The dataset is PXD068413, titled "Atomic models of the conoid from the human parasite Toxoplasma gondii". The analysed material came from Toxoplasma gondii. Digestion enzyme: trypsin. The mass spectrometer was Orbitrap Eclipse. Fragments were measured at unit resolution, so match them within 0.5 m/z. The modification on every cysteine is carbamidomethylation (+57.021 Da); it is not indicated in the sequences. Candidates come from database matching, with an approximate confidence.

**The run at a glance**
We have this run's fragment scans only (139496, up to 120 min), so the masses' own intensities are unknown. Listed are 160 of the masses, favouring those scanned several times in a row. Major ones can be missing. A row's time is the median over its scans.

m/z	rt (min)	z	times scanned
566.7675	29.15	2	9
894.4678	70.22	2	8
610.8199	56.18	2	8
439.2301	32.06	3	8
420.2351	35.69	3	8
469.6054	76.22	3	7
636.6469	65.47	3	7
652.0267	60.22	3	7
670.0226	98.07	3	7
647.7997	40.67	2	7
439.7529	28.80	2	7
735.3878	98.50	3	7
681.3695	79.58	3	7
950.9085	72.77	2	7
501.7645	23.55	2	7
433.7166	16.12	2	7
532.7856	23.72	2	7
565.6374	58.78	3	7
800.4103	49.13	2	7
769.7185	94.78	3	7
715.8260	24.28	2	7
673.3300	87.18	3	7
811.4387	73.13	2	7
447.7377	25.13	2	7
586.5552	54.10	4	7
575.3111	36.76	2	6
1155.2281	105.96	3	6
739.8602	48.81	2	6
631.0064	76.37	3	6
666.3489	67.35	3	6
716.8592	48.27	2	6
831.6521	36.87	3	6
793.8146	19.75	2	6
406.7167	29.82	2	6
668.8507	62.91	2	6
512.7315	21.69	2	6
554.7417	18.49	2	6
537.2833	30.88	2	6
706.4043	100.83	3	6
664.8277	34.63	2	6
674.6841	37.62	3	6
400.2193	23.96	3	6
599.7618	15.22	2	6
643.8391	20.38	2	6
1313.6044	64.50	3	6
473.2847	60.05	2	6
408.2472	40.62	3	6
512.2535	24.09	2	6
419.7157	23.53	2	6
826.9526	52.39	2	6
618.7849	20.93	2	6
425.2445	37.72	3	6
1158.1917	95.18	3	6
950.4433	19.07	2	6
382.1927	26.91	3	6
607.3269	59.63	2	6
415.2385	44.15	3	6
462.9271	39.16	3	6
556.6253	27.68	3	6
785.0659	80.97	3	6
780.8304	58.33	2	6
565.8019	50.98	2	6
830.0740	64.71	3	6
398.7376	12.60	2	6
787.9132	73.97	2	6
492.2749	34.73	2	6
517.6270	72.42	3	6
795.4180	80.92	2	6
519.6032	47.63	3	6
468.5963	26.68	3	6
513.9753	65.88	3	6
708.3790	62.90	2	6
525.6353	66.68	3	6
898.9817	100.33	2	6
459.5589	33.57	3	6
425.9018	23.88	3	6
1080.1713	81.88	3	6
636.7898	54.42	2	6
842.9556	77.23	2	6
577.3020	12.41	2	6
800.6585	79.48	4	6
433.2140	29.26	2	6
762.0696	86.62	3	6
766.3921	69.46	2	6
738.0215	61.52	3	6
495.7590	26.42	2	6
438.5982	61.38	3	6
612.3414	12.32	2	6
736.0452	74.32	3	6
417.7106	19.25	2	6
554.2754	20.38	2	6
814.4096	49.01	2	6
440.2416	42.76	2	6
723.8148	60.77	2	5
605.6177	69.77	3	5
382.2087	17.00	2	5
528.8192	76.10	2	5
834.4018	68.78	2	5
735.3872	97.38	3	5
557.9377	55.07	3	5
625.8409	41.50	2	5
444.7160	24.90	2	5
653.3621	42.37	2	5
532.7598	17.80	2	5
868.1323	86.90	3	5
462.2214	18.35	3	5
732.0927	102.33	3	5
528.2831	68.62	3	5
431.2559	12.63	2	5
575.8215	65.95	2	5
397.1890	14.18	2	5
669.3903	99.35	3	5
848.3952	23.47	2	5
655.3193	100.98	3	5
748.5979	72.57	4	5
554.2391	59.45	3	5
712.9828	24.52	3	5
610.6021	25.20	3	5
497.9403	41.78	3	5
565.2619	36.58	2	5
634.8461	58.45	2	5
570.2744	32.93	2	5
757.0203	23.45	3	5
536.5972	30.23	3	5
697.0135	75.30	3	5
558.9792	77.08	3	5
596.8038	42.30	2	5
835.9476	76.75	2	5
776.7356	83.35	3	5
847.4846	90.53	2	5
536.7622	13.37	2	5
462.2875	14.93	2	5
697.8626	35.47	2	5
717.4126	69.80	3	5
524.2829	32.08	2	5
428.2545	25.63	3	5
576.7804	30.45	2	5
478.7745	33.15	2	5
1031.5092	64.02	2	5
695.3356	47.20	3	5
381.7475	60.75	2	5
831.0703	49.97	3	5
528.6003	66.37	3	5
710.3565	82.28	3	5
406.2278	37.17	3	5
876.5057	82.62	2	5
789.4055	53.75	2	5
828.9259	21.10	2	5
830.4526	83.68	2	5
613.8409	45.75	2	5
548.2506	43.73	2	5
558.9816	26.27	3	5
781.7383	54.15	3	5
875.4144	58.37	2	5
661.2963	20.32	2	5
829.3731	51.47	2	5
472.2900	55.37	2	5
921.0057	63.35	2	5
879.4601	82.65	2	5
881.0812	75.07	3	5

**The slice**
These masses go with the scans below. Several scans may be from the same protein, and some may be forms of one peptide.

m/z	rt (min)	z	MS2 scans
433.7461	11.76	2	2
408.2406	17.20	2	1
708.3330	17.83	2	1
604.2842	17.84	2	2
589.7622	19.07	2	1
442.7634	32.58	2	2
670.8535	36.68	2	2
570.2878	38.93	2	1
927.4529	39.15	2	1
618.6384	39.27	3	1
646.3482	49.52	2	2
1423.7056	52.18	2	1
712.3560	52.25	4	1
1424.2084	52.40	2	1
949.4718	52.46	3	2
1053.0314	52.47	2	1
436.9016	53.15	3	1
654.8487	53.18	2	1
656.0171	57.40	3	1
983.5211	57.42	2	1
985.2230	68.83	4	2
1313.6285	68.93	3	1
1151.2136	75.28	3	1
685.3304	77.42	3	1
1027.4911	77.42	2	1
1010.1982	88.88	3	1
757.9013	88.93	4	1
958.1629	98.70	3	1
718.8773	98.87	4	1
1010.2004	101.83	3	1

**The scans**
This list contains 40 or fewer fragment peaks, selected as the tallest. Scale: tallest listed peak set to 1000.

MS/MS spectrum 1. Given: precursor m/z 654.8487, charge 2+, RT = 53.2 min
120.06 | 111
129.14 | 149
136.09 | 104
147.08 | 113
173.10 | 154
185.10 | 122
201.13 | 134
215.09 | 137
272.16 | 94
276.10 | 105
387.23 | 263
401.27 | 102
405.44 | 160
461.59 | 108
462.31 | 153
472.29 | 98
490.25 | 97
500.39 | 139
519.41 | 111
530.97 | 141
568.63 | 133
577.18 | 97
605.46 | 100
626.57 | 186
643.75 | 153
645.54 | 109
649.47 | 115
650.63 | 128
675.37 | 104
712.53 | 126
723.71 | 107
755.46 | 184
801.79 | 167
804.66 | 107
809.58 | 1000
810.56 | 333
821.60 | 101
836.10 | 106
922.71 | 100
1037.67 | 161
Ion assignments: b2 (173.10), b3 (272.16), b4 (387.23), y7(2+) (405.44), a5 (472.29), b5 (500.39), y9(2+) (519.41), y11(2+) (626.57), y6 (712.53), y7 (809.58), y7+i (810.56), b8 (821.60), y8 (922.71), y9 (1037.67)
Best hit: GDVDLPSHLLSR
Est. probability: 99%
Close rivals: none
Protein: Uncharacterized protein (TGRH88_028020, A0A7J6K6Q1)

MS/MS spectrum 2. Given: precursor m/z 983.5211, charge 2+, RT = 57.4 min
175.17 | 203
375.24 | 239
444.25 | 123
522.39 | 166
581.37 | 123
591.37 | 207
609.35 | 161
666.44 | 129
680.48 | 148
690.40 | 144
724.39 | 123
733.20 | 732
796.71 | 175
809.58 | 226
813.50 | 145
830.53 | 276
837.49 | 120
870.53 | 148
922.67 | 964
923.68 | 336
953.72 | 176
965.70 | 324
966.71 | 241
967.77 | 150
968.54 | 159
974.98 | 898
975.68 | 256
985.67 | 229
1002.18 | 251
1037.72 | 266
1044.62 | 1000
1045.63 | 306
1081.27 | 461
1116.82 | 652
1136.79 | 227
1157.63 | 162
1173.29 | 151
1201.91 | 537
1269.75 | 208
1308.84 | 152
Relative to scan 1, this peptide measures about 657.34 Da heavier. Shared peaks include scan 1's y7, y8 and y9. Shifted by that mass: scan 1's b2 to 830.53 (b8 here), b4 to 1044.62 (b10 here), b5 to 1157.63 (b11 here).
Ion assignments: y1 (175.17), y3 (375.24), y13(2+) (733.20), b15(2+) (796.71), y7 (809.58), b8-NH3 (813.50), b8 (830.53), y8 (922.67), y8+i (923.68), precursor-H2O(2+) (974.98), y9 (1037.72), b10 (1044.62), b10+i (1045.63), y10 (1136.79), b11 (1157.63), y12 (1308.84)
Best hit: STVVDRGDVDLPSHLLSR
Est. probability: 90%
Close rivals: none
Protein: Uncharacterized protein (TGRH88_028020, A0A7J6K6Q1)

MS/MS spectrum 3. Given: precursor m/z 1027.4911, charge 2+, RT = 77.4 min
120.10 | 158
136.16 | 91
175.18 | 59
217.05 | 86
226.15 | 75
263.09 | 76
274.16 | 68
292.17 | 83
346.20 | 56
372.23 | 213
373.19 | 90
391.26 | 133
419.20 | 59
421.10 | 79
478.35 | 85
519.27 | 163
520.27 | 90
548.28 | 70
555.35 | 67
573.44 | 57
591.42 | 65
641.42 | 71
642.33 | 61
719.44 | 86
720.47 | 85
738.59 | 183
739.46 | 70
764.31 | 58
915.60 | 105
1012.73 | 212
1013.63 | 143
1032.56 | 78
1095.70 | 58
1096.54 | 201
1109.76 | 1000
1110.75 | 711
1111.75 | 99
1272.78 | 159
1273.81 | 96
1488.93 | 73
Ion assignments: imm(Y) (136.16), b2 (263.09), y3 (372.23), b4-H2O (419.20), y4 (519.27), b5-H2O (548.28), y10(2+) (555.35), y6 (719.44), b7-H2O (764.31), y8 (915.60), y9 (1012.73), y9+i (1013.63), y10 (1109.76), y10+i (1110.75), y11 (1272.78), y11+i (1273.81), y13 (1488.93)
Best hit: FDSSESEYPPPVSIFPQK
Est. probability: 99%
Close rivals: none
Protein: Uncharacterized protein (TGRH88_028020, A0A7J6K6Q1)

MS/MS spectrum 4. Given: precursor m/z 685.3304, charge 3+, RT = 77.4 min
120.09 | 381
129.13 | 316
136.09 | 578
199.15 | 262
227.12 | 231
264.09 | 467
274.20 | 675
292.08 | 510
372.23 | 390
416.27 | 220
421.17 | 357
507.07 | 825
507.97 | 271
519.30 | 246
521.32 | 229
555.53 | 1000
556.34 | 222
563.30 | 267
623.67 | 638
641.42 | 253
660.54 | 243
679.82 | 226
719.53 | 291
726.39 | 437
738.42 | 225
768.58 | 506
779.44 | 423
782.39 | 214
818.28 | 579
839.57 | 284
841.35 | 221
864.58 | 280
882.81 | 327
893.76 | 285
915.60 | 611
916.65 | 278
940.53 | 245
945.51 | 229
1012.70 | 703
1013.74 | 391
Same neutral mass as scan 3, in a different charge state and at about the same time. The peaks in common include scan 3's y3, y4, y6, y8, y9 and y10(2+).
Ion assignments: imm(F) (120.09), y1-H2O (129.13), imm(Y) (136.09), y3 (372.23), y9(2+) (507.07), y4 (519.30), y10(2+) (555.53), precursor-H2O(3+) (679.82), y6 (719.53), b14(2+) (768.58), b7 (782.39), y7 (818.28), y8 (915.60), y8+i (916.65), y9 (1012.70), y9+i (1013.74)
Best hit: FDSSESEYPPPVSIFPQK
Est. probability: 90%
Close rivals: none
Protein: Uncharacterized protein (TGRH88_028020, A0A7J6K6Q1)

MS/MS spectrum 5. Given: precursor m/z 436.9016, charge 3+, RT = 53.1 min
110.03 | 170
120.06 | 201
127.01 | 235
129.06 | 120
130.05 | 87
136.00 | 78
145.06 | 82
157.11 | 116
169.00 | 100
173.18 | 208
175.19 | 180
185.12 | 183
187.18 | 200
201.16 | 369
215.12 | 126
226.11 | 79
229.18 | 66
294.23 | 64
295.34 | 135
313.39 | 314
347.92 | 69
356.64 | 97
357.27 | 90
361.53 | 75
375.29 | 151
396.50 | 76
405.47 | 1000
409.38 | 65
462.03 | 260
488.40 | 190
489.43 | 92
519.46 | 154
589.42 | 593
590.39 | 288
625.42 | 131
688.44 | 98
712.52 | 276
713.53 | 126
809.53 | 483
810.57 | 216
The same neutral mass as scan 1, at another charge and at about the same time. Shared peaks include scan 1's b2, y6, y7, y7(2+) and y9(2+).
Ion assignments: imm(H) (110.03), a2 (145.06), y1-H2O (157.11), b2 (173.18), y1 (175.19), y5(2+) (313.39), y6-H2O(2+) (347.92), y6(2+) (356.64), y3 (375.29), y7-H2O(2+) (396.50), y7(2+) (405.47), y8(2+) (462.03), y4 (488.40), y9(2+) (519.46), y5 (625.42), y6 (712.52), y6+i (713.53), y7 (809.53), y7+i (810.57)
Best hit: GDVDLPSHLLSR
Est. probability: 99%
Close rivals: none
Protein: Uncharacterized protein (TGRH88_028020, A0A7J6K6Q1)

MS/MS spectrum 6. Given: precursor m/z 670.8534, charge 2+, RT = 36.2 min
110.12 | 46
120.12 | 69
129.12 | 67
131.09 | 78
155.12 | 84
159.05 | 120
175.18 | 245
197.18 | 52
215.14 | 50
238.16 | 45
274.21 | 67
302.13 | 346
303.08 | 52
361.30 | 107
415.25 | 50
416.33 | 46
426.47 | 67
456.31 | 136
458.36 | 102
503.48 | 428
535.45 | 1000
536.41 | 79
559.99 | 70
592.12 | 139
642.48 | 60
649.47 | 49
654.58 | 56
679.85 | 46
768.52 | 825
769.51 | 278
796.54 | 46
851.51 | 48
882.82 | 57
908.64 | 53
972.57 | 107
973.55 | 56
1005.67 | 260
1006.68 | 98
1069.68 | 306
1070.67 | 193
Ion assignments: a2 (131.09), b2 (159.05), y1 (175.18), b5 (426.47), y4 (456.31), y8(2+) (458.36), y10(2+) (535.45), y11(2+) (592.12), a7 (642.48), y6-NH3 (654.58), y7 (768.52), y7+i (769.51), y9 (972.57), y9+i (973.55), y10 (1069.68), y10+i (1070.67)
Best hit: SALPGM(+15.99)PSQPLAR
Est. probability: 99%
Close rivals: none
Protein: Uncharacterized protein (TGRH88_028020, A0A7J6K6Q1)

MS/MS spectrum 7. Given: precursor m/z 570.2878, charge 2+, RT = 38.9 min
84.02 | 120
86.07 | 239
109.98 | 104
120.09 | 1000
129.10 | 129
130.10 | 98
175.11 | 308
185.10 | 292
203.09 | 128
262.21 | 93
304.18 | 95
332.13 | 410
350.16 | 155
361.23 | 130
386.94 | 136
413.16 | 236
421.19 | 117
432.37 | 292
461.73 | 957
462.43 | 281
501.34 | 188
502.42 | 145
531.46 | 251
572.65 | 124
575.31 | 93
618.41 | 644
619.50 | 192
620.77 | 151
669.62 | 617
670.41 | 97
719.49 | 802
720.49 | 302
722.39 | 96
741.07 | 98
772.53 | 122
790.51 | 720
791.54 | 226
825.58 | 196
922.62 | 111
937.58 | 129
Ion assignments: imm(F) (120.09), a2 or y1 (175.11), b2-H2O (185.10), b2 (203.09), y2 (262.21), b3-H2O (332.13), b3 (350.16), y3 (361.23), y8-H2O(2+) (386.94), b4 (421.19), y4 (432.37), y5 (531.46), y6 (618.41), y6+i (619.50), y7 (719.49), y7+i (720.49), y8-H2O (772.53), y8 (790.51), y8+i (791.54), y9 (937.58)
Best hit: DSFATSVAVSR
Est. probability: 99%
Close rivals: none
Protein: Uncharacterized protein (TGRH88_028020, A0A7J6K6Q1)

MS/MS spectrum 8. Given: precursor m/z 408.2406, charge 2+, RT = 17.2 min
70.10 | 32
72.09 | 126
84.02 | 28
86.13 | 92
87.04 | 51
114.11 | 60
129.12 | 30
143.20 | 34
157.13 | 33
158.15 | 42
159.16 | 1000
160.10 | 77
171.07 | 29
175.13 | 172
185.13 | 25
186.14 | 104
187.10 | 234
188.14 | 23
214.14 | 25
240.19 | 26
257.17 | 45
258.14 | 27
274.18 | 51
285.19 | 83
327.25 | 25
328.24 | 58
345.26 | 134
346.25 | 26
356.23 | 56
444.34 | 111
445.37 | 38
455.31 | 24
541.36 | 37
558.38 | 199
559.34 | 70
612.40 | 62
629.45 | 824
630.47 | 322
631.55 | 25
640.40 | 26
Ion assignments: imm(V) (72.09), y1-H2O (157.13), y1-NH3 (158.15), a2 (159.16), y1 (175.13), b2 (187.10), b3-H2O (240.19), y2-NH3 (257.17), b3 (258.14), y2 (274.18), y3-H2O (327.25), y3-NH3 (328.24), y3 (345.26), y4 (444.34), y4+i (445.37), y5-NH3 (541.36), y5 (558.38), y5+i (559.34), y6-NH3 (612.40), y6 (629.45), y6+i (630.47)
Best hit: SVANVAVR
Est. probability: 99%
Close rivals: none
Protein: Uncharacterized protein (TGRH88_028020, A0A7J6K6Q1)

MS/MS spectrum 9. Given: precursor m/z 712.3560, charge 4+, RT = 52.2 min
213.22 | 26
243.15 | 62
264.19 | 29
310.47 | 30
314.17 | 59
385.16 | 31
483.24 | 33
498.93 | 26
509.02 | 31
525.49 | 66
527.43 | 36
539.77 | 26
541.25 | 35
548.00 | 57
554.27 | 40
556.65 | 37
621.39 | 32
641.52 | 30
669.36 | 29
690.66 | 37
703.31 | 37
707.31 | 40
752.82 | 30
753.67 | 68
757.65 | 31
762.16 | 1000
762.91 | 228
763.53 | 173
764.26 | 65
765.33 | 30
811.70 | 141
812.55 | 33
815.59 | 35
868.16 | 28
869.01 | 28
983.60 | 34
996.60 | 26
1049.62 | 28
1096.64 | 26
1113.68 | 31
Ion assignments: b2 (243.15), y5(2+) (264.19), b3 (314.17), b4 (385.16), y5 (527.43), y12(2+) (641.52), y7 (669.36), y15(2+) (762.16), y22(3+) (763.53), y16(2+) (811.70), y17(2+) (868.16), b10 (983.60)
Best hit: NQAASSPPETELVPSGNRDNIAAPPGTR
Est. probability: 90%
Close rivals: none
Protein: Uncharacterized protein (TGRH88_028020, A0A7J6K6Q1)

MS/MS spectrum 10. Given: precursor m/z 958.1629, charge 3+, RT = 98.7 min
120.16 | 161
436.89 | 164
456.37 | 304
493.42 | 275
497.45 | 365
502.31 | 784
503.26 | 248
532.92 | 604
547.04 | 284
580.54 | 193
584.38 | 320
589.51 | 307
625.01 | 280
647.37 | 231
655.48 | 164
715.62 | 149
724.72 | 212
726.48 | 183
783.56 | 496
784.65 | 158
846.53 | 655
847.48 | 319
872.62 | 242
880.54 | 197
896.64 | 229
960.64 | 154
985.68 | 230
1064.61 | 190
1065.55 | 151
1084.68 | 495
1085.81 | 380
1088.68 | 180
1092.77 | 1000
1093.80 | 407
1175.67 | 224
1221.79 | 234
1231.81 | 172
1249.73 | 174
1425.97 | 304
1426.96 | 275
Ion assignments: imm(F) (120.16), y4 (456.37), b10(2+) (497.45), b11(2+) (532.92), y12(2+) (547.04), y6 (584.38), b12(2+) (589.51), b13(2+) (625.01), y7 (655.48), b15-H2O(2+) (715.62), b15(2+) (724.72), y8 (726.48), y9 (783.56), y9+i (784.65), b9 (880.54), y10 (896.64), b11 (1064.61), b11+i (1065.55), y12 (1092.77), y12+i (1093.80), y13 (1221.79), y15 (1425.97), y15+i (1426.96)
Best hit: QPCPDPGAGIALAQAGFEPVLGAAGAPALR
Est. probability: 90%
Close rivals: none
Protein: Uncharacterized protein (TGRH88_028020, A0A7J6K6Q1)

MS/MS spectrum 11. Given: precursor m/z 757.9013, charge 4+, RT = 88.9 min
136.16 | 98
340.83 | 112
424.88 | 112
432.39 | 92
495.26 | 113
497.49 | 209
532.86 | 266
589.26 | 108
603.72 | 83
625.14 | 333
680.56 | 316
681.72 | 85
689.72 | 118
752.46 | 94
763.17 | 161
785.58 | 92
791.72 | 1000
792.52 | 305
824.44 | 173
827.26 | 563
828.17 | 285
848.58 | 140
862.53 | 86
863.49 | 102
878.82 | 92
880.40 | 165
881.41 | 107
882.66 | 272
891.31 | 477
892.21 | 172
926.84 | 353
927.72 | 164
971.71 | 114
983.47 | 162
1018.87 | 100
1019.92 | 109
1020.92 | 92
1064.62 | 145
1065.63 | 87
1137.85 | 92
Relative to scan 10, the neutral mass is about 156.11 Da heavier. Recurring here: scan 10's b9 and b11. Moved by the same mass: that scan's y8 to 882.66 (y9 here).
Ion assignments: y4-H2O or b10(2+) (497.49), y13(2+) or b13(2+) (625.14), y14(2+) (689.72), b7 (752.46), y15(2+) (763.17), y16(2+) (791.72), y17(2+) (827.26), b9-H2O (862.53), b9-NH3 (863.49), b9 (880.40), b9+i (881.41), y9 (882.66), y18(2+) or b18(2+) (891.31), y19(2+) (926.84), y20(2+) (983.47), y21(2+) (1018.87), b11 (1064.62), b11+i (1065.63)
Best hit: QPCPDPGAGIALAQAGFEPVLGAAGAPALRR
Est. probability: 90%
Close rivals: none
Protein: Uncharacterized protein (TGRH88_028020, A0A7J6K6Q1)

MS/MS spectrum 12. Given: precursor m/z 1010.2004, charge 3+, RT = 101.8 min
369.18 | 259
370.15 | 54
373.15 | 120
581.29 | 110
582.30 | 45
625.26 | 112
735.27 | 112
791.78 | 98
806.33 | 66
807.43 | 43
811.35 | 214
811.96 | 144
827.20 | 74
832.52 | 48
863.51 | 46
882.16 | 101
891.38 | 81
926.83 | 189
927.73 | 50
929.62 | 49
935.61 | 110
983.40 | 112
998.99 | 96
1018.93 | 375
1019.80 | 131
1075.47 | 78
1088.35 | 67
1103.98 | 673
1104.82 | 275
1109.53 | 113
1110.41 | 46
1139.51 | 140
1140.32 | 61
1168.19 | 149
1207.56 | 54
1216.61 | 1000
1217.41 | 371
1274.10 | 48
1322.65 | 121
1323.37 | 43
Same neutral mass as scan 11, in a different charge state, but 13 min later. Shared peaks include that scan's y16(2+), y17(2+), y19(2+), y20(2+) and y21(2+).
Ion assignments: y13(2+) or b13(2+) (625.26), b7-NH3 (735.27), y16(2+) (791.78), b8-NH3 (806.33), b8-NH3+i (807.43), y8 (811.35), y17(2+) (827.20), y18(2+) or b18(2+) (891.38), y19(2+) (926.83), y20(2+) (983.40), y21(2+) (1018.93), y22(2+) (1075.47), y23(2+) (1103.98), b23(2+) (1109.53), y24(2+) (1139.51), y26(2+) (1216.61), y27(2+) (1274.10), y28(2+) (1322.65)
Best hit: QPCPDPGAGIALAQAGFEPVLGAAGAPALRR
Est. probability: 99%
Close rivals: none
Protein: Uncharacterized protein (TGRH88_028020, A0A7J6K6Q1)

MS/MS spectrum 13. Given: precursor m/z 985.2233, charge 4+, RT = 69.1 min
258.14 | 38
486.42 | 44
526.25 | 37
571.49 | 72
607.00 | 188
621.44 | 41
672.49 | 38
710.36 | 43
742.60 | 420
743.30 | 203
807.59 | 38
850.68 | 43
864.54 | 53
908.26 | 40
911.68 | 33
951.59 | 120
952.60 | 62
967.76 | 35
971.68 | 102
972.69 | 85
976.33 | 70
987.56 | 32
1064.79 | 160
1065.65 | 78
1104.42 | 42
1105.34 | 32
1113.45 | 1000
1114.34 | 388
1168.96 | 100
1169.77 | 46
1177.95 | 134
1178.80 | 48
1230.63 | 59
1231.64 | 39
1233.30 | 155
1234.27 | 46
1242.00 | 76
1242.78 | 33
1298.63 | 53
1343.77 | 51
Ion assignments: b3 (258.14), y9(2+) (486.42), y20(3+) (710.36), y21(3+) (742.60), y7-H2O (743.30), y16(2+) (850.68), y17(2+) (908.26), y9 (971.68), b10 (987.56), y20(2+) (1064.79), y21(2+) (1113.45), y22(2+) (1177.95), b13 (1230.63), b13+i (1231.64), y23(2+) (1242.00), b14 (1343.77)
Best hit: AEGQESEGAQATALLQEPPSEDSPSLESKPLGASSFHR
Est. probability: 90%
Close rivals: none
Protein: Uncharacterized protein (TGRH88_028020, A0A7J6K6Q1)

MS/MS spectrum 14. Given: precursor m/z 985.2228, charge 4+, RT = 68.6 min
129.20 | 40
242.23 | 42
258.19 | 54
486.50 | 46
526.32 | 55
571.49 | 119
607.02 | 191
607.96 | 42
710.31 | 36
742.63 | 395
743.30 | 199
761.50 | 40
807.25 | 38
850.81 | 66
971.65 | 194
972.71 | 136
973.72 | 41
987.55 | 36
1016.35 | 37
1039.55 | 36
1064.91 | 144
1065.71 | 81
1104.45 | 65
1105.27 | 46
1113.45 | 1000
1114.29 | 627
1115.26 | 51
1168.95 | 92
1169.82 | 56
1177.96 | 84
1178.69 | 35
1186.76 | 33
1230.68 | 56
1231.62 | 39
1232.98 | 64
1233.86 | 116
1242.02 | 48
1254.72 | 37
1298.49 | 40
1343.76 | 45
The same precursor as scan 13. The peaks in common include that scan's y9(2+), y16(2+), y20(2+), y20(3+), y21(2+), y21(3+), y22(2+) and y23(2+).
Ion assignments: b3 (258.19), y9(2+) (486.50), y20(3+) (710.31), y21(3+) (742.63), y7-H2O (743.30), y7 (761.50), y15(2+) (807.25), y16(2+) (850.81), y9 (971.65), y9+i (972.71), b10 (987.55), y19(2+) (1016.35), y20(2+) (1064.91), y21(2+) (1113.45), y22(2+) (1177.96), y11 (1186.76), b13 (1230.68), b13+i (1231.62), y23(2+) (1242.02), y24(2+) (1298.49), b14 (1343.76)
Best hit: AEGQESEGAQATALLQEPPSEDSPSLESKPLGASSFHR
Est. probability: 90%
Close rivals: none
Protein: Uncharacterized protein (TGRH88_028020, A0A7J6K6Q1)

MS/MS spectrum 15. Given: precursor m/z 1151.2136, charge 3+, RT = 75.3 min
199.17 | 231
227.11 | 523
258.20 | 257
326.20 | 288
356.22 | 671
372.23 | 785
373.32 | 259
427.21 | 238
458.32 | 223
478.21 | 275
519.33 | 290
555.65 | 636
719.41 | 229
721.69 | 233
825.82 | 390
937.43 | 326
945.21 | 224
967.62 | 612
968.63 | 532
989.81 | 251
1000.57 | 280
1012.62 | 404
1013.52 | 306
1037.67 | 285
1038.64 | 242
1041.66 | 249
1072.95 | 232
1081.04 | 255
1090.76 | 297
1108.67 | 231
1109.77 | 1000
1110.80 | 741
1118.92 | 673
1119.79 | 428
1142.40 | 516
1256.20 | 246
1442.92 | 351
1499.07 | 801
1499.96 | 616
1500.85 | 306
Ion assignments: y2-NH3 (258.20), b3 (326.20), y3 (372.23), y3+i (373.32), a4 (427.21), y8(2+) (458.32), y4 (519.33), y10(2+) (555.65), y6 (719.41), y17-H2O(2+) (945.21), y9 (1012.62), y9+i (1013.52), b20-H2O(2+) (1081.04), y10 (1109.77), y10+i (1110.80), y27(2+) (1499.07)
Best hit: VPEEPCAGTTAQRFDSSESEYPPPVSIFPQK picked at isotope +1
Est. probability: 90%
Close rivals: none
Protein: Uncharacterized protein (TGRH88_028020, A0A7J6K6Q1)

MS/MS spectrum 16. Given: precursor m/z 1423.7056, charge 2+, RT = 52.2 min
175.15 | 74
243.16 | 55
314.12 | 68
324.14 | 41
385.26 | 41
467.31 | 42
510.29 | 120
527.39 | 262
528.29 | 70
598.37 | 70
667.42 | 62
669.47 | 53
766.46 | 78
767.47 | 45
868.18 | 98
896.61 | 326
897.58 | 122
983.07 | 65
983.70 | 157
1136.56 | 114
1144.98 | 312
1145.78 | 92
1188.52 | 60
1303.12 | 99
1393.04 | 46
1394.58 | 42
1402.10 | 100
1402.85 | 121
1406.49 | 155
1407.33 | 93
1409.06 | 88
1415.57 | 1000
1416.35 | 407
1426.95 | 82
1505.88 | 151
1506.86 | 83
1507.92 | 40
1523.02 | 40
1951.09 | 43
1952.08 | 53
Same neutral mass as scan 9, in a different charge state and at about the same time. The peaks in common include scan 9's b2, b3, b4, y5, y7 and y17(2+).
Ion assignments: y1 (175.15), b2 (243.16), b3 (314.12), b4 (385.26), y5-NH3 (510.29), y5 (527.39), y5+i (528.29), y6 (598.37), y7 (669.47), y17(2+) (868.18), y9 (896.61), y9+i (897.58), y19(2+) (983.07), y22(2+) (1144.98), y26(2+) (1303.12), precursor-NH3(2+) (1415.57), y15-NH3 (1505.88), y15-NH3+i (1506.86), y15 (1523.02), b19 (1951.09), b19+i (1952.08)
Best hit: NQAASSPPETELVPSGNRDNIAAPPGTR
Est. probability: 99%
Close rivals: none
Protein: Uncharacterized protein (TGRH88_028020, A0A7J6K6Q1)

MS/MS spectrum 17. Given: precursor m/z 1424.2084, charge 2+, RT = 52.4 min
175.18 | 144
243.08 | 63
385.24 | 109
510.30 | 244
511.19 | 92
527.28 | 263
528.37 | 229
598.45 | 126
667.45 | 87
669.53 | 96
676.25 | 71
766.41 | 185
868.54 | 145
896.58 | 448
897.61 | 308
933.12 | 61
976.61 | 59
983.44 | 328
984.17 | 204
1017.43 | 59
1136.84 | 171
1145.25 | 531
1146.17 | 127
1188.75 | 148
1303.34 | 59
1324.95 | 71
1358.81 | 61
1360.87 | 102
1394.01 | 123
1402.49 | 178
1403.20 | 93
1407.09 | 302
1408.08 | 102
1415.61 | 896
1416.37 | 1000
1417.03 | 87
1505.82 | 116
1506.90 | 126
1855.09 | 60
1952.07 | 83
Ion assignments: y1 (175.18), b2 (243.08), b4 (385.24), y5-NH3 (510.30), y5-NH3+i (511.19), y5 (527.28), y6 (598.45), y7 (669.53), y9 (896.58), y9+i (897.61), b10 (983.44), precursor-NH3(2+) (1415.61), y15-NH3 (1505.82), y15-NH3+i (1506.90)
Best hit: NQAASSPPETELVPSGNRDNIAAPPGTR picked at isotope +1
Est. probability: 65%
Close rivals: NQAASSPPETELVPSGN(+0.98)RDNIAAPPGTR - 20%; anything else - 15%
Either deamidation, or the instrument picked a heavier isotope.
Protein: Uncharacterized protein (TGRH88_028020, A0A7J6K6Q1)

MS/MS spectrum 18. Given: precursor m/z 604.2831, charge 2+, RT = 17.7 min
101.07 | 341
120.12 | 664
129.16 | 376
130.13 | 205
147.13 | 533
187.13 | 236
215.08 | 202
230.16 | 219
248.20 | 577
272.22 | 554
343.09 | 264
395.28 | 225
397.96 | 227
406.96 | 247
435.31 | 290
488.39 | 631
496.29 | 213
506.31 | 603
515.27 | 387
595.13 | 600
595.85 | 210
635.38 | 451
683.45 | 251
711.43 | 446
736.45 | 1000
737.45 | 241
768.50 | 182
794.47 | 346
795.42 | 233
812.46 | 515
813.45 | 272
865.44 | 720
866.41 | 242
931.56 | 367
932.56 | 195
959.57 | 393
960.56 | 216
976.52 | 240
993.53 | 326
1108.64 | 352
Ion assignments: a2 (187.13), b2 (215.08), y2 (272.22), b3 (343.09), y3 (435.31), y4-H2O or y8-H2O(2+) (488.39), y4 (506.31), precursor-H2O(2+) (595.13), y5 (635.38), y6 (736.45), y6+i (737.45), y7 (865.44), y7+i (866.41), y8-NH3 (976.52), y8 (993.53), y9 (1108.64)
Best hit: VDQETEAYPR
Est. probability: 99%
Close rivals: none
Protein: Uncharacterized protein (TGRH88_028020, A0A7J6K6Q1)

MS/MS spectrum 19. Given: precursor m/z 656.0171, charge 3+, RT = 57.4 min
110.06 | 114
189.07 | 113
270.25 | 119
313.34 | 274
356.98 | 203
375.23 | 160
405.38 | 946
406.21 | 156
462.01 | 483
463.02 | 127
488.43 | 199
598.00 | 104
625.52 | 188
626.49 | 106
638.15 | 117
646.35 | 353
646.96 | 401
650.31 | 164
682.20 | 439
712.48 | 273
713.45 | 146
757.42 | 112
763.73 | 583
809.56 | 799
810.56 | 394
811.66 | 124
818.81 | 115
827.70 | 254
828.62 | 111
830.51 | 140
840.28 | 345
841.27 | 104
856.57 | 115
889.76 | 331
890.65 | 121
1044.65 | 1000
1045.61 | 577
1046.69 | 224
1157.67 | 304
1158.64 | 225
The same neutral mass as scan 2, at another charge and at about the same time. Shared peaks include that scan's b8, b10, b11, y3 and y7.
Ion assignments: imm(H) (110.06), b2 (189.07), b3-H2O (270.25), y5(2+) (313.34), y6(2+) (356.98), y3 (375.23), y7(2+) (405.38), y8(2+) (462.01), y4 (488.43), y5 (625.52), precursor-H2O(3+) (650.31), y6 (712.48), y6+i (713.45), y7 (809.56), y7+i (810.56), b8 (830.51), y15(2+) (840.28), y16(2+) (889.76), b10 (1044.65), b10+i (1045.61), b11 (1157.67), b11+i (1158.64)
Best hit: STVVDRGDVDLPSHLLSR
Est. probability: 99%
Close rivals: none
Protein: Uncharacterized protein (TGRH88_028020, A0A7J6K6Q1)

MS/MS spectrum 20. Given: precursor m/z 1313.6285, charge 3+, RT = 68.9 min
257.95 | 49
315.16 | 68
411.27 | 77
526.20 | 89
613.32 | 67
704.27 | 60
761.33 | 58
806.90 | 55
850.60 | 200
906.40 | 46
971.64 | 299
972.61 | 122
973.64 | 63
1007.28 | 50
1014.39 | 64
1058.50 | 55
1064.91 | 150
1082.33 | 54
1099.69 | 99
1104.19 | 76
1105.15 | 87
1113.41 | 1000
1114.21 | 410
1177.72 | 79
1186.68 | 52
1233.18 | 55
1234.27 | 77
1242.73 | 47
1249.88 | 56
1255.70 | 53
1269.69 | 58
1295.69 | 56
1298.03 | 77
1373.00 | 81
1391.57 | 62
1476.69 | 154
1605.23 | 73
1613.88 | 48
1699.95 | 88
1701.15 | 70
Ion assignments: y7 (761.33), y15(2+) (806.90), y16(2+) (850.60), y9 (971.64), y9+i (972.61), y19-H2O(2+) (1007.28), b11 (1058.50), y20(2+) (1064.91), y10 (1099.69), y21-H2O(2+) (1104.19), y21(2+) (1113.41), y22(2+) (1177.72), y11 (1186.68), y28(2+) (1476.69), y16 (1699.95), y16+i (1701.15)
Best hit: AEGQESEGAQATALLQEPPSEDSPSLESKPLGASSFHR picked at isotope +1
Est. probability: 90%
Close rivals: none
Protein: Uncharacterized protein (TGRH88_028020, A0A7J6K6Q1)

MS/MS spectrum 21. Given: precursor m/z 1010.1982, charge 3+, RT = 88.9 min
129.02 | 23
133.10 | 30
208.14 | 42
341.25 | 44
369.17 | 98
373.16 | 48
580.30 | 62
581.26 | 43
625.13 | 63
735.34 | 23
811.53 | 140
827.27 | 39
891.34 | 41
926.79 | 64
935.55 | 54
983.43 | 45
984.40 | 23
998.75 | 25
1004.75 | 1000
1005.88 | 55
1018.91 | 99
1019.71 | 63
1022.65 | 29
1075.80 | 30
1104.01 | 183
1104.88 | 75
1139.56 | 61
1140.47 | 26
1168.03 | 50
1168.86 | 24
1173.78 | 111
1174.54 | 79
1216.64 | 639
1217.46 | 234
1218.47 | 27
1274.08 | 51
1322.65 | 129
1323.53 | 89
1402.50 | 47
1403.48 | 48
Same neutral mass as scan 11, in a different charge state and at about the same time. The peaks in common include scan 11's y17(2+), y19(2+), y20(2+) and y21(2+).
Ion assignments: b2-H2O (208.14), b3-NH3 (369.17), b5-H2O (580.30), b7-NH3 (735.34), y8 (811.53), y17(2+) (827.27), y19(2+) (926.79), y20(2+) (983.43), y21(2+) (1018.91), y23(2+) (1104.01), y25(2+) (1168.03), b25(2+) (1173.78), y26(2+) (1216.64), y27(2+) (1274.08), y28(2+) (1322.65), y29(2+) (1402.50)
Best hit: QPCPDPGAGIALAQAGFEPVLGAAGAPALRR
Est. probability: 90%
Close rivals: none
Protein: Uncharacterized protein (TGRH88_028020, A0A7J6K6Q1)

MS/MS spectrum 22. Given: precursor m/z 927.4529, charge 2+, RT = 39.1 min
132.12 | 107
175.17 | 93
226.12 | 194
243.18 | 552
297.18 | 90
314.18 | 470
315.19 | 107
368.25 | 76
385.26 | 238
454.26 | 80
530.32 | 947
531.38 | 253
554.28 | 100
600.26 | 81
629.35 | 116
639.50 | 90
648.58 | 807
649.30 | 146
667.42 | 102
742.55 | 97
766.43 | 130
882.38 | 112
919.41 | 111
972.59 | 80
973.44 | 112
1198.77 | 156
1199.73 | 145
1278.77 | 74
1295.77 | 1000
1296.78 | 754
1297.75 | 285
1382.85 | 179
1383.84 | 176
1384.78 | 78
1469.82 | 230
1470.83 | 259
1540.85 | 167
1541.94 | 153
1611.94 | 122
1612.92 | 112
Relative to scan 9, this peptide measures about 992.50 Da lighter. Recurring here: scan 9's b2, b3 and b4.
Ion assignments: y1 (175.17), b2-NH3 (226.12), b2 (243.18), b3-NH3 (297.18), b3 (314.18), b4-NH3 (368.25), b4 (385.26), b5-H2O (454.26), y5 (530.32), y5+i (531.38), y6 (629.35), y12-H2O(2+) or b7-NH3 (639.50), y12(2+) (648.58), y7 (742.55), b9 (882.38), y9 (972.59), y11 (1198.77), y11+i (1199.73), y12-NH3 (1278.77), y12 (1295.77), y12+i (1296.78), y13 (1382.85), y13+i (1383.84), y14 (1469.82), y14+i (1470.83), y15 (1540.85), y15+i (1541.94), y16 (1611.94), y16+i (1612.92)
Best hit: NQAASSPPETELVPSGNR
Est. probability: 99%
Close rivals: none
Protein: Uncharacterized protein (TGRH88_028020, A0A7J6K6Q1)

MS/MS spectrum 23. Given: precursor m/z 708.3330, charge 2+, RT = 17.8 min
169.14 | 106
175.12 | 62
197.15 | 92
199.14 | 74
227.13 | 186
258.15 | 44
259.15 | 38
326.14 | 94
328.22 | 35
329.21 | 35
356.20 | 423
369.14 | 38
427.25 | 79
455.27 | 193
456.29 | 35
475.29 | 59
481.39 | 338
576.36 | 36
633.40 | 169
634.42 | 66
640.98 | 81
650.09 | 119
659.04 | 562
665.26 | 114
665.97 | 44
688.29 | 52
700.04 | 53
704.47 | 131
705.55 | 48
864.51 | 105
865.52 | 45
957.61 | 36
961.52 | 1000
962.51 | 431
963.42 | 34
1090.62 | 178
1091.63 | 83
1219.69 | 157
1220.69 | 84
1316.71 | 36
Ion assignments: a2 (169.14), y1 (175.12), b2 (197.15), b3 (326.14), y3-H2O (356.20), a4 (427.25), b4 (455.27), b4+i (456.29), y4 (475.29), y9(2+) (481.39), y5 (576.36), y6 (633.40), y6+i (634.42), y12-H2O(2+) (650.09), y12(2+) (659.04), y7 (704.47), y7+i (705.55), y8 (864.51), y8+i (865.52), y9 (961.52), y9+i (962.51), y10 (1090.62), y10+i (1091.63), y11 (1219.69), y11+i (1220.69), y12 (1316.71)
Best hit: VPEEPCAGTTAQR
Est. probability: 99%
Close rivals: none
Protein: Uncharacterized protein (TGRH88_028020, A0A7J6K6Q1)

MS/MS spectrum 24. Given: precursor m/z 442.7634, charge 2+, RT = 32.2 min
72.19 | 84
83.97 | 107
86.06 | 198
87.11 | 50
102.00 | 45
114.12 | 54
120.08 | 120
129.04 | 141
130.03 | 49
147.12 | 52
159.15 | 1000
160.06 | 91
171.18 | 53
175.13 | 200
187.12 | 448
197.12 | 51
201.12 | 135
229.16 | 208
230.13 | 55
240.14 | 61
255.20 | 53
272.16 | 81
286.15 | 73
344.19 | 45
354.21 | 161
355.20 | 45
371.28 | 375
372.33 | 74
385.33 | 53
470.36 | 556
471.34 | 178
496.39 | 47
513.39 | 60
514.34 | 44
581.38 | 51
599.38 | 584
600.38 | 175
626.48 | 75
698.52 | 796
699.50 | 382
Ion assignments: imm(V) (72.19), a2 (159.15), y1 (175.13), b2 (187.12), b3 (286.15), y3-NH3 (354.21), y3-NH3+i (355.20), y3 (371.28), y3+i (372.33), y4 (470.36), y4+i (471.34), b5-H2O (496.39), b5 (514.34), y5-H2O (581.38), y5 (599.38), y5+i (600.38), y6 (698.52), y6+i (699.50)
Best hit: SVVEVPVR
Est. probability: 90%
Close rivals: none
Protein: Uncharacterized protein (TGRH88_028020, A0A7J6K6Q1)

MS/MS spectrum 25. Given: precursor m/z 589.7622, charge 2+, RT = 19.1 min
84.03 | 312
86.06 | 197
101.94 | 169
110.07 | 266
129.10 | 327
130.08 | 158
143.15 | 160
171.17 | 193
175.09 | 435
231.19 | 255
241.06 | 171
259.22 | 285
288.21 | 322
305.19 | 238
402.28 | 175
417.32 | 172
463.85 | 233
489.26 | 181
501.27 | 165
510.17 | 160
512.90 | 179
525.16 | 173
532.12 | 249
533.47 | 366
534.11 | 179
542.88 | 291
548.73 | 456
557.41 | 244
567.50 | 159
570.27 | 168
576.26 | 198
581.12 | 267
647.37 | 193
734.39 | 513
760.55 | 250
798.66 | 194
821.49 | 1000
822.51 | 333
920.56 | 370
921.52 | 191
Ion assignments: imm(L/I) (86.06), a1 (101.94), y1 (175.09), a2 (231.19), b2-H2O (241.06), b2 (259.22), y2 (288.21), y3 (417.32), b5 or y4 (532.12), precursor-H2O(2+) (581.12), y5 or b6 (647.37), y6 (734.39), y7 (821.49), y7+i (822.51), y8 (920.56), y8+i (921.52)
Best hit: EEVSSDDELR
Est. probability: 99%
Close rivals: none
Protein: Uncharacterized protein (TGRH88_028020, A0A7J6K6Q1)

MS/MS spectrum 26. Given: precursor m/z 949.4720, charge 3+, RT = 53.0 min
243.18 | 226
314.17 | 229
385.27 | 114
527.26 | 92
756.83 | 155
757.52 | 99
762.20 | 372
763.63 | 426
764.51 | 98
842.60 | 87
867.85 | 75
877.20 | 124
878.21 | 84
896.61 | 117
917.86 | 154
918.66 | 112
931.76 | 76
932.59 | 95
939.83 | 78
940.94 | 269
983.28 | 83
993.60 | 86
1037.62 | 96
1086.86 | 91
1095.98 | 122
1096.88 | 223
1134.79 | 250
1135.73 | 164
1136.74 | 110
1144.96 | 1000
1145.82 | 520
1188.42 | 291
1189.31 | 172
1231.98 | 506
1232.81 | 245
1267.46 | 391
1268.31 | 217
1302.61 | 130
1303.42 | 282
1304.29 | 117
The same neutral mass as scan 9, at another charge. Shared peaks include scan 9's b2, b3, b4, y5, y15(2+), y17(2+) and y22(3+).
Ion assignments: b2 (243.18), b3 (314.17), b4 (385.27), y5 (527.26), y15(2+) (762.20), y22(3+) (763.63), y17(2+) (867.85), y9 (896.61), y18(2+) (932.59), y19(2+) (983.28), y10-H2O (993.60), y21(2+) (1095.98), y22(2+) (1144.96), y23(2+) (1188.42), y24(2+) (1231.98), y25(2+) (1267.46), y26(2+) (1302.61)
Best hit: NQAASSPPETELVPSGNRDNIAAPPGTR
Est. probability: 90%
Close rivals: none
Protein: Uncharacterized protein (TGRH88_028020, A0A7J6K6Q1)

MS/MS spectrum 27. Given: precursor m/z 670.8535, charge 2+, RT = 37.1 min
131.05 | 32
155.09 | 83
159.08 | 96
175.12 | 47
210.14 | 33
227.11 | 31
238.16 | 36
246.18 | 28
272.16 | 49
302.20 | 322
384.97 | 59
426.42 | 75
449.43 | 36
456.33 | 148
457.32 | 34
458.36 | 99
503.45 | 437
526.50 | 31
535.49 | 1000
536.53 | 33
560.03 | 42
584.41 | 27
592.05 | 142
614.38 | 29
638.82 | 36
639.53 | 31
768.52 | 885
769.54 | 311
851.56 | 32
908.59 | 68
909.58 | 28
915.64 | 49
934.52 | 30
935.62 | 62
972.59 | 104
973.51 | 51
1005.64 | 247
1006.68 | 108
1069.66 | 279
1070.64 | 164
The same precursor as scan 6. Shared peaks include scan 6's y1, y4, y7, y8(2+), y9, y10, y10(2+) and y11(2+).
Ion assignments: a2 (131.05), b2 (159.08), y1 (175.12), y2 (246.18), b3 (272.16), y7(2+) (384.97), b5 (426.42), y4 (456.33), y4+i (457.32), y8(2+) (458.36), y10(2+) (535.49), y5 (584.41), y11(2+) (592.05), y7 (768.52), y7+i (769.54), y8 (915.64), y9 (972.59), y9+i (973.51), y10 (1069.66), y10+i (1070.64)
Best hit: SALPGM(+15.99)PSQPLAR
Est. probability: 99%
Close rivals: none
Protein: Uncharacterized protein (TGRH88_028020, A0A7J6K6Q1)

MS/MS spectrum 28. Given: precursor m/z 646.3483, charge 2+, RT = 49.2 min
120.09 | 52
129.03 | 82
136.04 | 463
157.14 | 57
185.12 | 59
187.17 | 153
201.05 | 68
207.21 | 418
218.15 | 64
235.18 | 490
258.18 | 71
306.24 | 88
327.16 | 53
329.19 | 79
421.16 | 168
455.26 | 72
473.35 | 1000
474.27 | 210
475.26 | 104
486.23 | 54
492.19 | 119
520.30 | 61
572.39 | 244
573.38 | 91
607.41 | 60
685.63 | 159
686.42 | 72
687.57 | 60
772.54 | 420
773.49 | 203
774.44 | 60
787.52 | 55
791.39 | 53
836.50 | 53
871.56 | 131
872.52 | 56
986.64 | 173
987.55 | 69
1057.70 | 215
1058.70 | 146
Ion assignments: a2 (207.21), b2 (235.18), b3 (306.24), b4 (421.16), y5-H2O (455.26), y5 (473.35), y5+i (474.27), a5 (492.19), b5 (520.30), y6 (572.39), y6+i (573.38), b6 (607.41), y7 (685.63), y8 (772.54), y8+i (773.49), y9 (871.56), y9+i (872.52), y10 (986.64), y10+i (987.55), y11 (1057.70), y11+i (1058.70)
Best hit: YAADVSLVPGTAK
Est. probability: 99%
Close rivals: none
Protein: Uncharacterized protein (TGRH88_028020, A0A7J6K6Q1)

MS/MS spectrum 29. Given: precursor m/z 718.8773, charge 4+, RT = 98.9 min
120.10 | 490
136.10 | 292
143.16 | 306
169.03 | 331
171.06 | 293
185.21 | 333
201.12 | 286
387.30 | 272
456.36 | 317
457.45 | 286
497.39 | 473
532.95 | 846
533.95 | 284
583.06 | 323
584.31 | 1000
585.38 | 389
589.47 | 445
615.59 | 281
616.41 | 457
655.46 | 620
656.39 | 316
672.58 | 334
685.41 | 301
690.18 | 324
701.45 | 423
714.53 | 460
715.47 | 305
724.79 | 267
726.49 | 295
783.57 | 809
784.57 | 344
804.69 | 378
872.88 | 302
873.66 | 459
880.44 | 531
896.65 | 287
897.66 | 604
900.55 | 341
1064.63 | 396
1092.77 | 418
The same neutral mass as scan 10, in a different charge state and at about the same time. The peaks in common include scan 10's b15(2+), y4, y6, y7, y8, y9, y10 and y12.
Ion assignments: imm(F) (120.10), y4 (456.36), y6 (584.31), y6+i (585.38), y7 (655.46), y7+i (656.39), precursor-H2O(4+) (714.53), b15(2+) (724.79), y8 (726.49), y9 (783.57), y9+i (784.57), b9 (880.44), y10 (896.65), b11 (1064.63), y12 (1092.77)
Best hit: QPCPDPGAGIALAQAGFEPVLGAAGAPALR
Est. probability: 90%
Close rivals: none
Protein: Uncharacterized protein (TGRH88_028020, A0A7J6K6Q1)

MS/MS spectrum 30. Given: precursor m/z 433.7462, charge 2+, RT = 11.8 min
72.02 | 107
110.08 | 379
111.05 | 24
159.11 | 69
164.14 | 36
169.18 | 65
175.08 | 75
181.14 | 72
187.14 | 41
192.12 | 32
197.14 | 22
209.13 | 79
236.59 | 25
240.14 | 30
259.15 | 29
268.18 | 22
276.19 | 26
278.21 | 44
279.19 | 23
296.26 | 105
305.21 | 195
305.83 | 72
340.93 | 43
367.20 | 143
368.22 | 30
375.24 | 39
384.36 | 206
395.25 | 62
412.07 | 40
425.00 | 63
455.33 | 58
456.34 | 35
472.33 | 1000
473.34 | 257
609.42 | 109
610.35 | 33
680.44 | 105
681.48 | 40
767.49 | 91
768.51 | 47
Ion assignments: imm(H) (110.08), a2 (159.11), b2-H2O (169.18), y1 (175.08), b2 (187.14), b3-H2O (240.14), y2-NH3 (259.15), y2 (276.19), b6(2+) or y5-H2O(2+) (296.26), y5(2+) (305.21), y6(2+) (340.93), a4 (367.20), y3 (375.24), y7(2+) (384.36), b4 (395.25), y4-NH3 (455.33), y4 (472.33), y4+i (473.34), y5 (609.42), y5+i (610.35), y6 (680.44), y6+i (681.48), y7 (767.49), y7+i (768.51)
Best hit: VSAHPVTR
Est. probability: 99%
Close rivals: none
Protein: Uncharacterized protein (TGRH88_028020, A0A7J6K6Q1)

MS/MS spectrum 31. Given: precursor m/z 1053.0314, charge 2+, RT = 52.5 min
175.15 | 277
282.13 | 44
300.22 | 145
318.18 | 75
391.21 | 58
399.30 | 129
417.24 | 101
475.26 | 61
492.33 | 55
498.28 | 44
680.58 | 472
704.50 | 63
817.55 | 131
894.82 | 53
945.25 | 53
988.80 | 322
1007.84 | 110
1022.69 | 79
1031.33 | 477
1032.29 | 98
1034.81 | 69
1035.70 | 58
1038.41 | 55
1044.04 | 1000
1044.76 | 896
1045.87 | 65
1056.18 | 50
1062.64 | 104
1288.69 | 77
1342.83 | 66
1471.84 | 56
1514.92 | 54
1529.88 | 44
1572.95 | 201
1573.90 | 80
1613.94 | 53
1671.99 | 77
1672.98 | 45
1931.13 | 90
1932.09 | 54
Ion assignments: y1 (175.15), b3-H2O (300.22), b3 (318.18), y3 (391.21), b4-H2O (399.30), b4 (417.24), y4-NH3 (475.26), y4 (492.33), b5-H2O (498.28), y11(2+) (680.58), y6 (704.50), y7 (817.55), y15(2+) (894.82), y16(2+) (945.25), y17(2+) (988.80), precursor-H2O(2+) (1044.04), b9 (1062.64), b11 (1288.69), y11-NH3 (1342.83), y12-NH3 (1471.84), b13 (1514.92), y13-NH3 (1572.95), y13-NH3+i (1573.90), b14 (1613.94), y14-NH3 (1671.99), y14-NH3+i (1672.98), b17 (1931.13), b17+i (1932.09)
Best hit: ESTVVTECRPEILVTSER
Est. probability: 99%
Close rivals: none
Protein: Uncharacterized protein (TGRH88_028020, A0A7J6K6Q1)

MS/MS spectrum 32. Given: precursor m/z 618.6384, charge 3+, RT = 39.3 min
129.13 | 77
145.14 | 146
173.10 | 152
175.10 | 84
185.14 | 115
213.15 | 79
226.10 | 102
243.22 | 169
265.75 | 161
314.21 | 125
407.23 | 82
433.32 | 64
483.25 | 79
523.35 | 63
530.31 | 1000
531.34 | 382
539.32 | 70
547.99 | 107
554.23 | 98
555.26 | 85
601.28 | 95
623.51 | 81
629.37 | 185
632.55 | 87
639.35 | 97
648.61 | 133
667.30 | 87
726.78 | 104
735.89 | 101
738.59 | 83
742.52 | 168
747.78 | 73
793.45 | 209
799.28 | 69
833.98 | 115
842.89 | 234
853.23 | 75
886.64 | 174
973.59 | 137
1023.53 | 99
Same neutral mass as scan 22, in a different charge state and at about the same time. Shared peaks include scan 22's b2, b3, y1, y5, y6, y7 and y12(2+).
Ion assignments: y2(2+) (145.14), y1 (175.10), b2-NH3 (226.10), b2 (243.22), y5(2+) (265.75), b3 (314.21), y4 (433.32), b10-H2O(2+) (483.25), y5 (530.31), y5+i (531.34), b11-H2O(2+) (547.99), y6 (629.37), b7-NH3 or y12-H2O(2+) (639.35), y12(2+) (648.61), y7 (742.52)
Best hit: NQAASSPPETELVPSGNR
Est. probability: 99%
Close rivals: none
Protein: Uncharacterized protein (TGRH88_028020, A0A7J6K6Q1)

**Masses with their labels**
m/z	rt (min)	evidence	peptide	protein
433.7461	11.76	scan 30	VSAHPVTR	Uncharacterized protein (A0A7J6K6Q1)
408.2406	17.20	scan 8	SVANVAVR	Uncharacterized protein (A0A7J6K6Q1)
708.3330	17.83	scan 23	VPEEPCAGTTAQR	Uncharacterized protein (A0A7J6K6Q1)
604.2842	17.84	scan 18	VDQETEAYPR	Uncharacterized protein (A0A7J6K6Q1)
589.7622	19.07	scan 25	EEVSSDDELR	Uncharacterized protein (A0A7J6K6Q1)
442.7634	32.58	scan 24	SVVEVPVR	Uncharacterized protein (A0A7J6K6Q1)
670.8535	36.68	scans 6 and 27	SALPGM(+15.99)PSQPLAR	Uncharacterized protein (A0A7J6K6Q1)
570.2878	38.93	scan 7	DSFATSVAVSR	Uncharacterized protein (A0A7J6K6Q1)
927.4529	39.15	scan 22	NQAASSPPETELVPSGNR	Uncharacterized protein (A0A7J6K6Q1)
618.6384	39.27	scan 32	NQAASSPPETELVPSGNR	Uncharacterized protein (A0A7J6K6Q1)
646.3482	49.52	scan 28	YAADVSLVPGTAK	Uncharacterized protein (A0A7J6K6Q1)
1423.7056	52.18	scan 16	NQAASSPPETELVPSGNRDNIAAPPGTR	Uncharacterized protein (A0A7J6K6Q1)
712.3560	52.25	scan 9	NQAASSPPETELVPSGNRDNIAAPPGTR	Uncharacterized protein (A0A7J6K6Q1)
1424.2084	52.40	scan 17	NQAASSPPETELVPSGNRDNIAAPPGTR picked at isotope +1 (uncertain)	Uncharacterized protein (A0A7J6K6Q1)
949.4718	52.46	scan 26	NQAASSPPETELVPSGNRDNIAAPPGTR	Uncharacterized protein (A0A7J6K6Q1)
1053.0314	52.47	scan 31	ESTVVTECRPEILVTSER	Uncharacterized protein (A0A7J6K6Q1)
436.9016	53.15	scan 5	GDVDLPSHLLSR	Uncharacterized protein (A0A7J6K6Q1)
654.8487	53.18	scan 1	GDVDLPSHLLSR	Uncharacterized protein (A0A7J6K6Q1)
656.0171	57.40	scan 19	STVVDRGDVDLPSHLLSR	Uncharacterized protein (A0A7J6K6Q1)
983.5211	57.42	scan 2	STVVDRGDVDLPSHLLSR	Uncharacterized protein (A0A7J6K6Q1)
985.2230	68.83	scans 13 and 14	AEGQESEGAQATALLQEPPSEDSPSLESKPLGASSFHR	Uncharacterized protein (A0A7J6K6Q1)
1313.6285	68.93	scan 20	AEGQESEGAQATALLQEPPSEDSPSLESKPLGASSFHR picked at isotope +1	Uncharacterized protein (A0A7J6K6Q1)
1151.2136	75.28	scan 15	VPEEPCAGTTAQRFDSSESEYPPPVSIFPQK picked at isotope +1	Uncharacterized protein (A0A7J6K6Q1)
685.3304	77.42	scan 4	FDSSESEYPPPVSIFPQK	Uncharacterized protein (A0A7J6K6Q1)
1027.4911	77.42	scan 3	FDSSESEYPPPVSIFPQK	Uncharacterized protein (A0A7J6K6Q1)
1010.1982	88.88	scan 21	QPCPDPGAGIALAQAGFEPVLGAAGAPALRR	Uncharacterized protein (A0A7J6K6Q1)
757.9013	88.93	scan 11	QPCPDPGAGIALAQAGFEPVLGAAGAPALRR	Uncharacterized protein (A0A7J6K6Q1)
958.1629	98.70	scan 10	QPCPDPGAGIALAQAGFEPVLGAAGAPALR	Uncharacterized protein (A0A7J6K6Q1)
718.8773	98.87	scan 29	QPCPDPGAGIALAQAGFEPVLGAAGAPALR	Uncharacterized protein (A0A7J6K6Q1)
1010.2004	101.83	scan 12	QPCPDPGAGIALAQAGFEPVLGAAGAPALRR	Uncharacterized protein (A0A7J6K6Q1)

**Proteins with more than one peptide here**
- Scans 1, 2, 3, 4, 5, 6, 7, 8, 9, 10, 11, 12, 13, 14, 15, 16, 17, 18, 19, 20, 21, 22, 23, 24, 25, 26, 27, 28, 29, 30, 31 and 32: 19 peptides of Uncharacterized protein (TGRH88_028020, A0A7J6K6Q1). These scans cover residues 31-141, 155-172, 206-229, 251-270, 283-326 and 337-364 of its 2595 residues.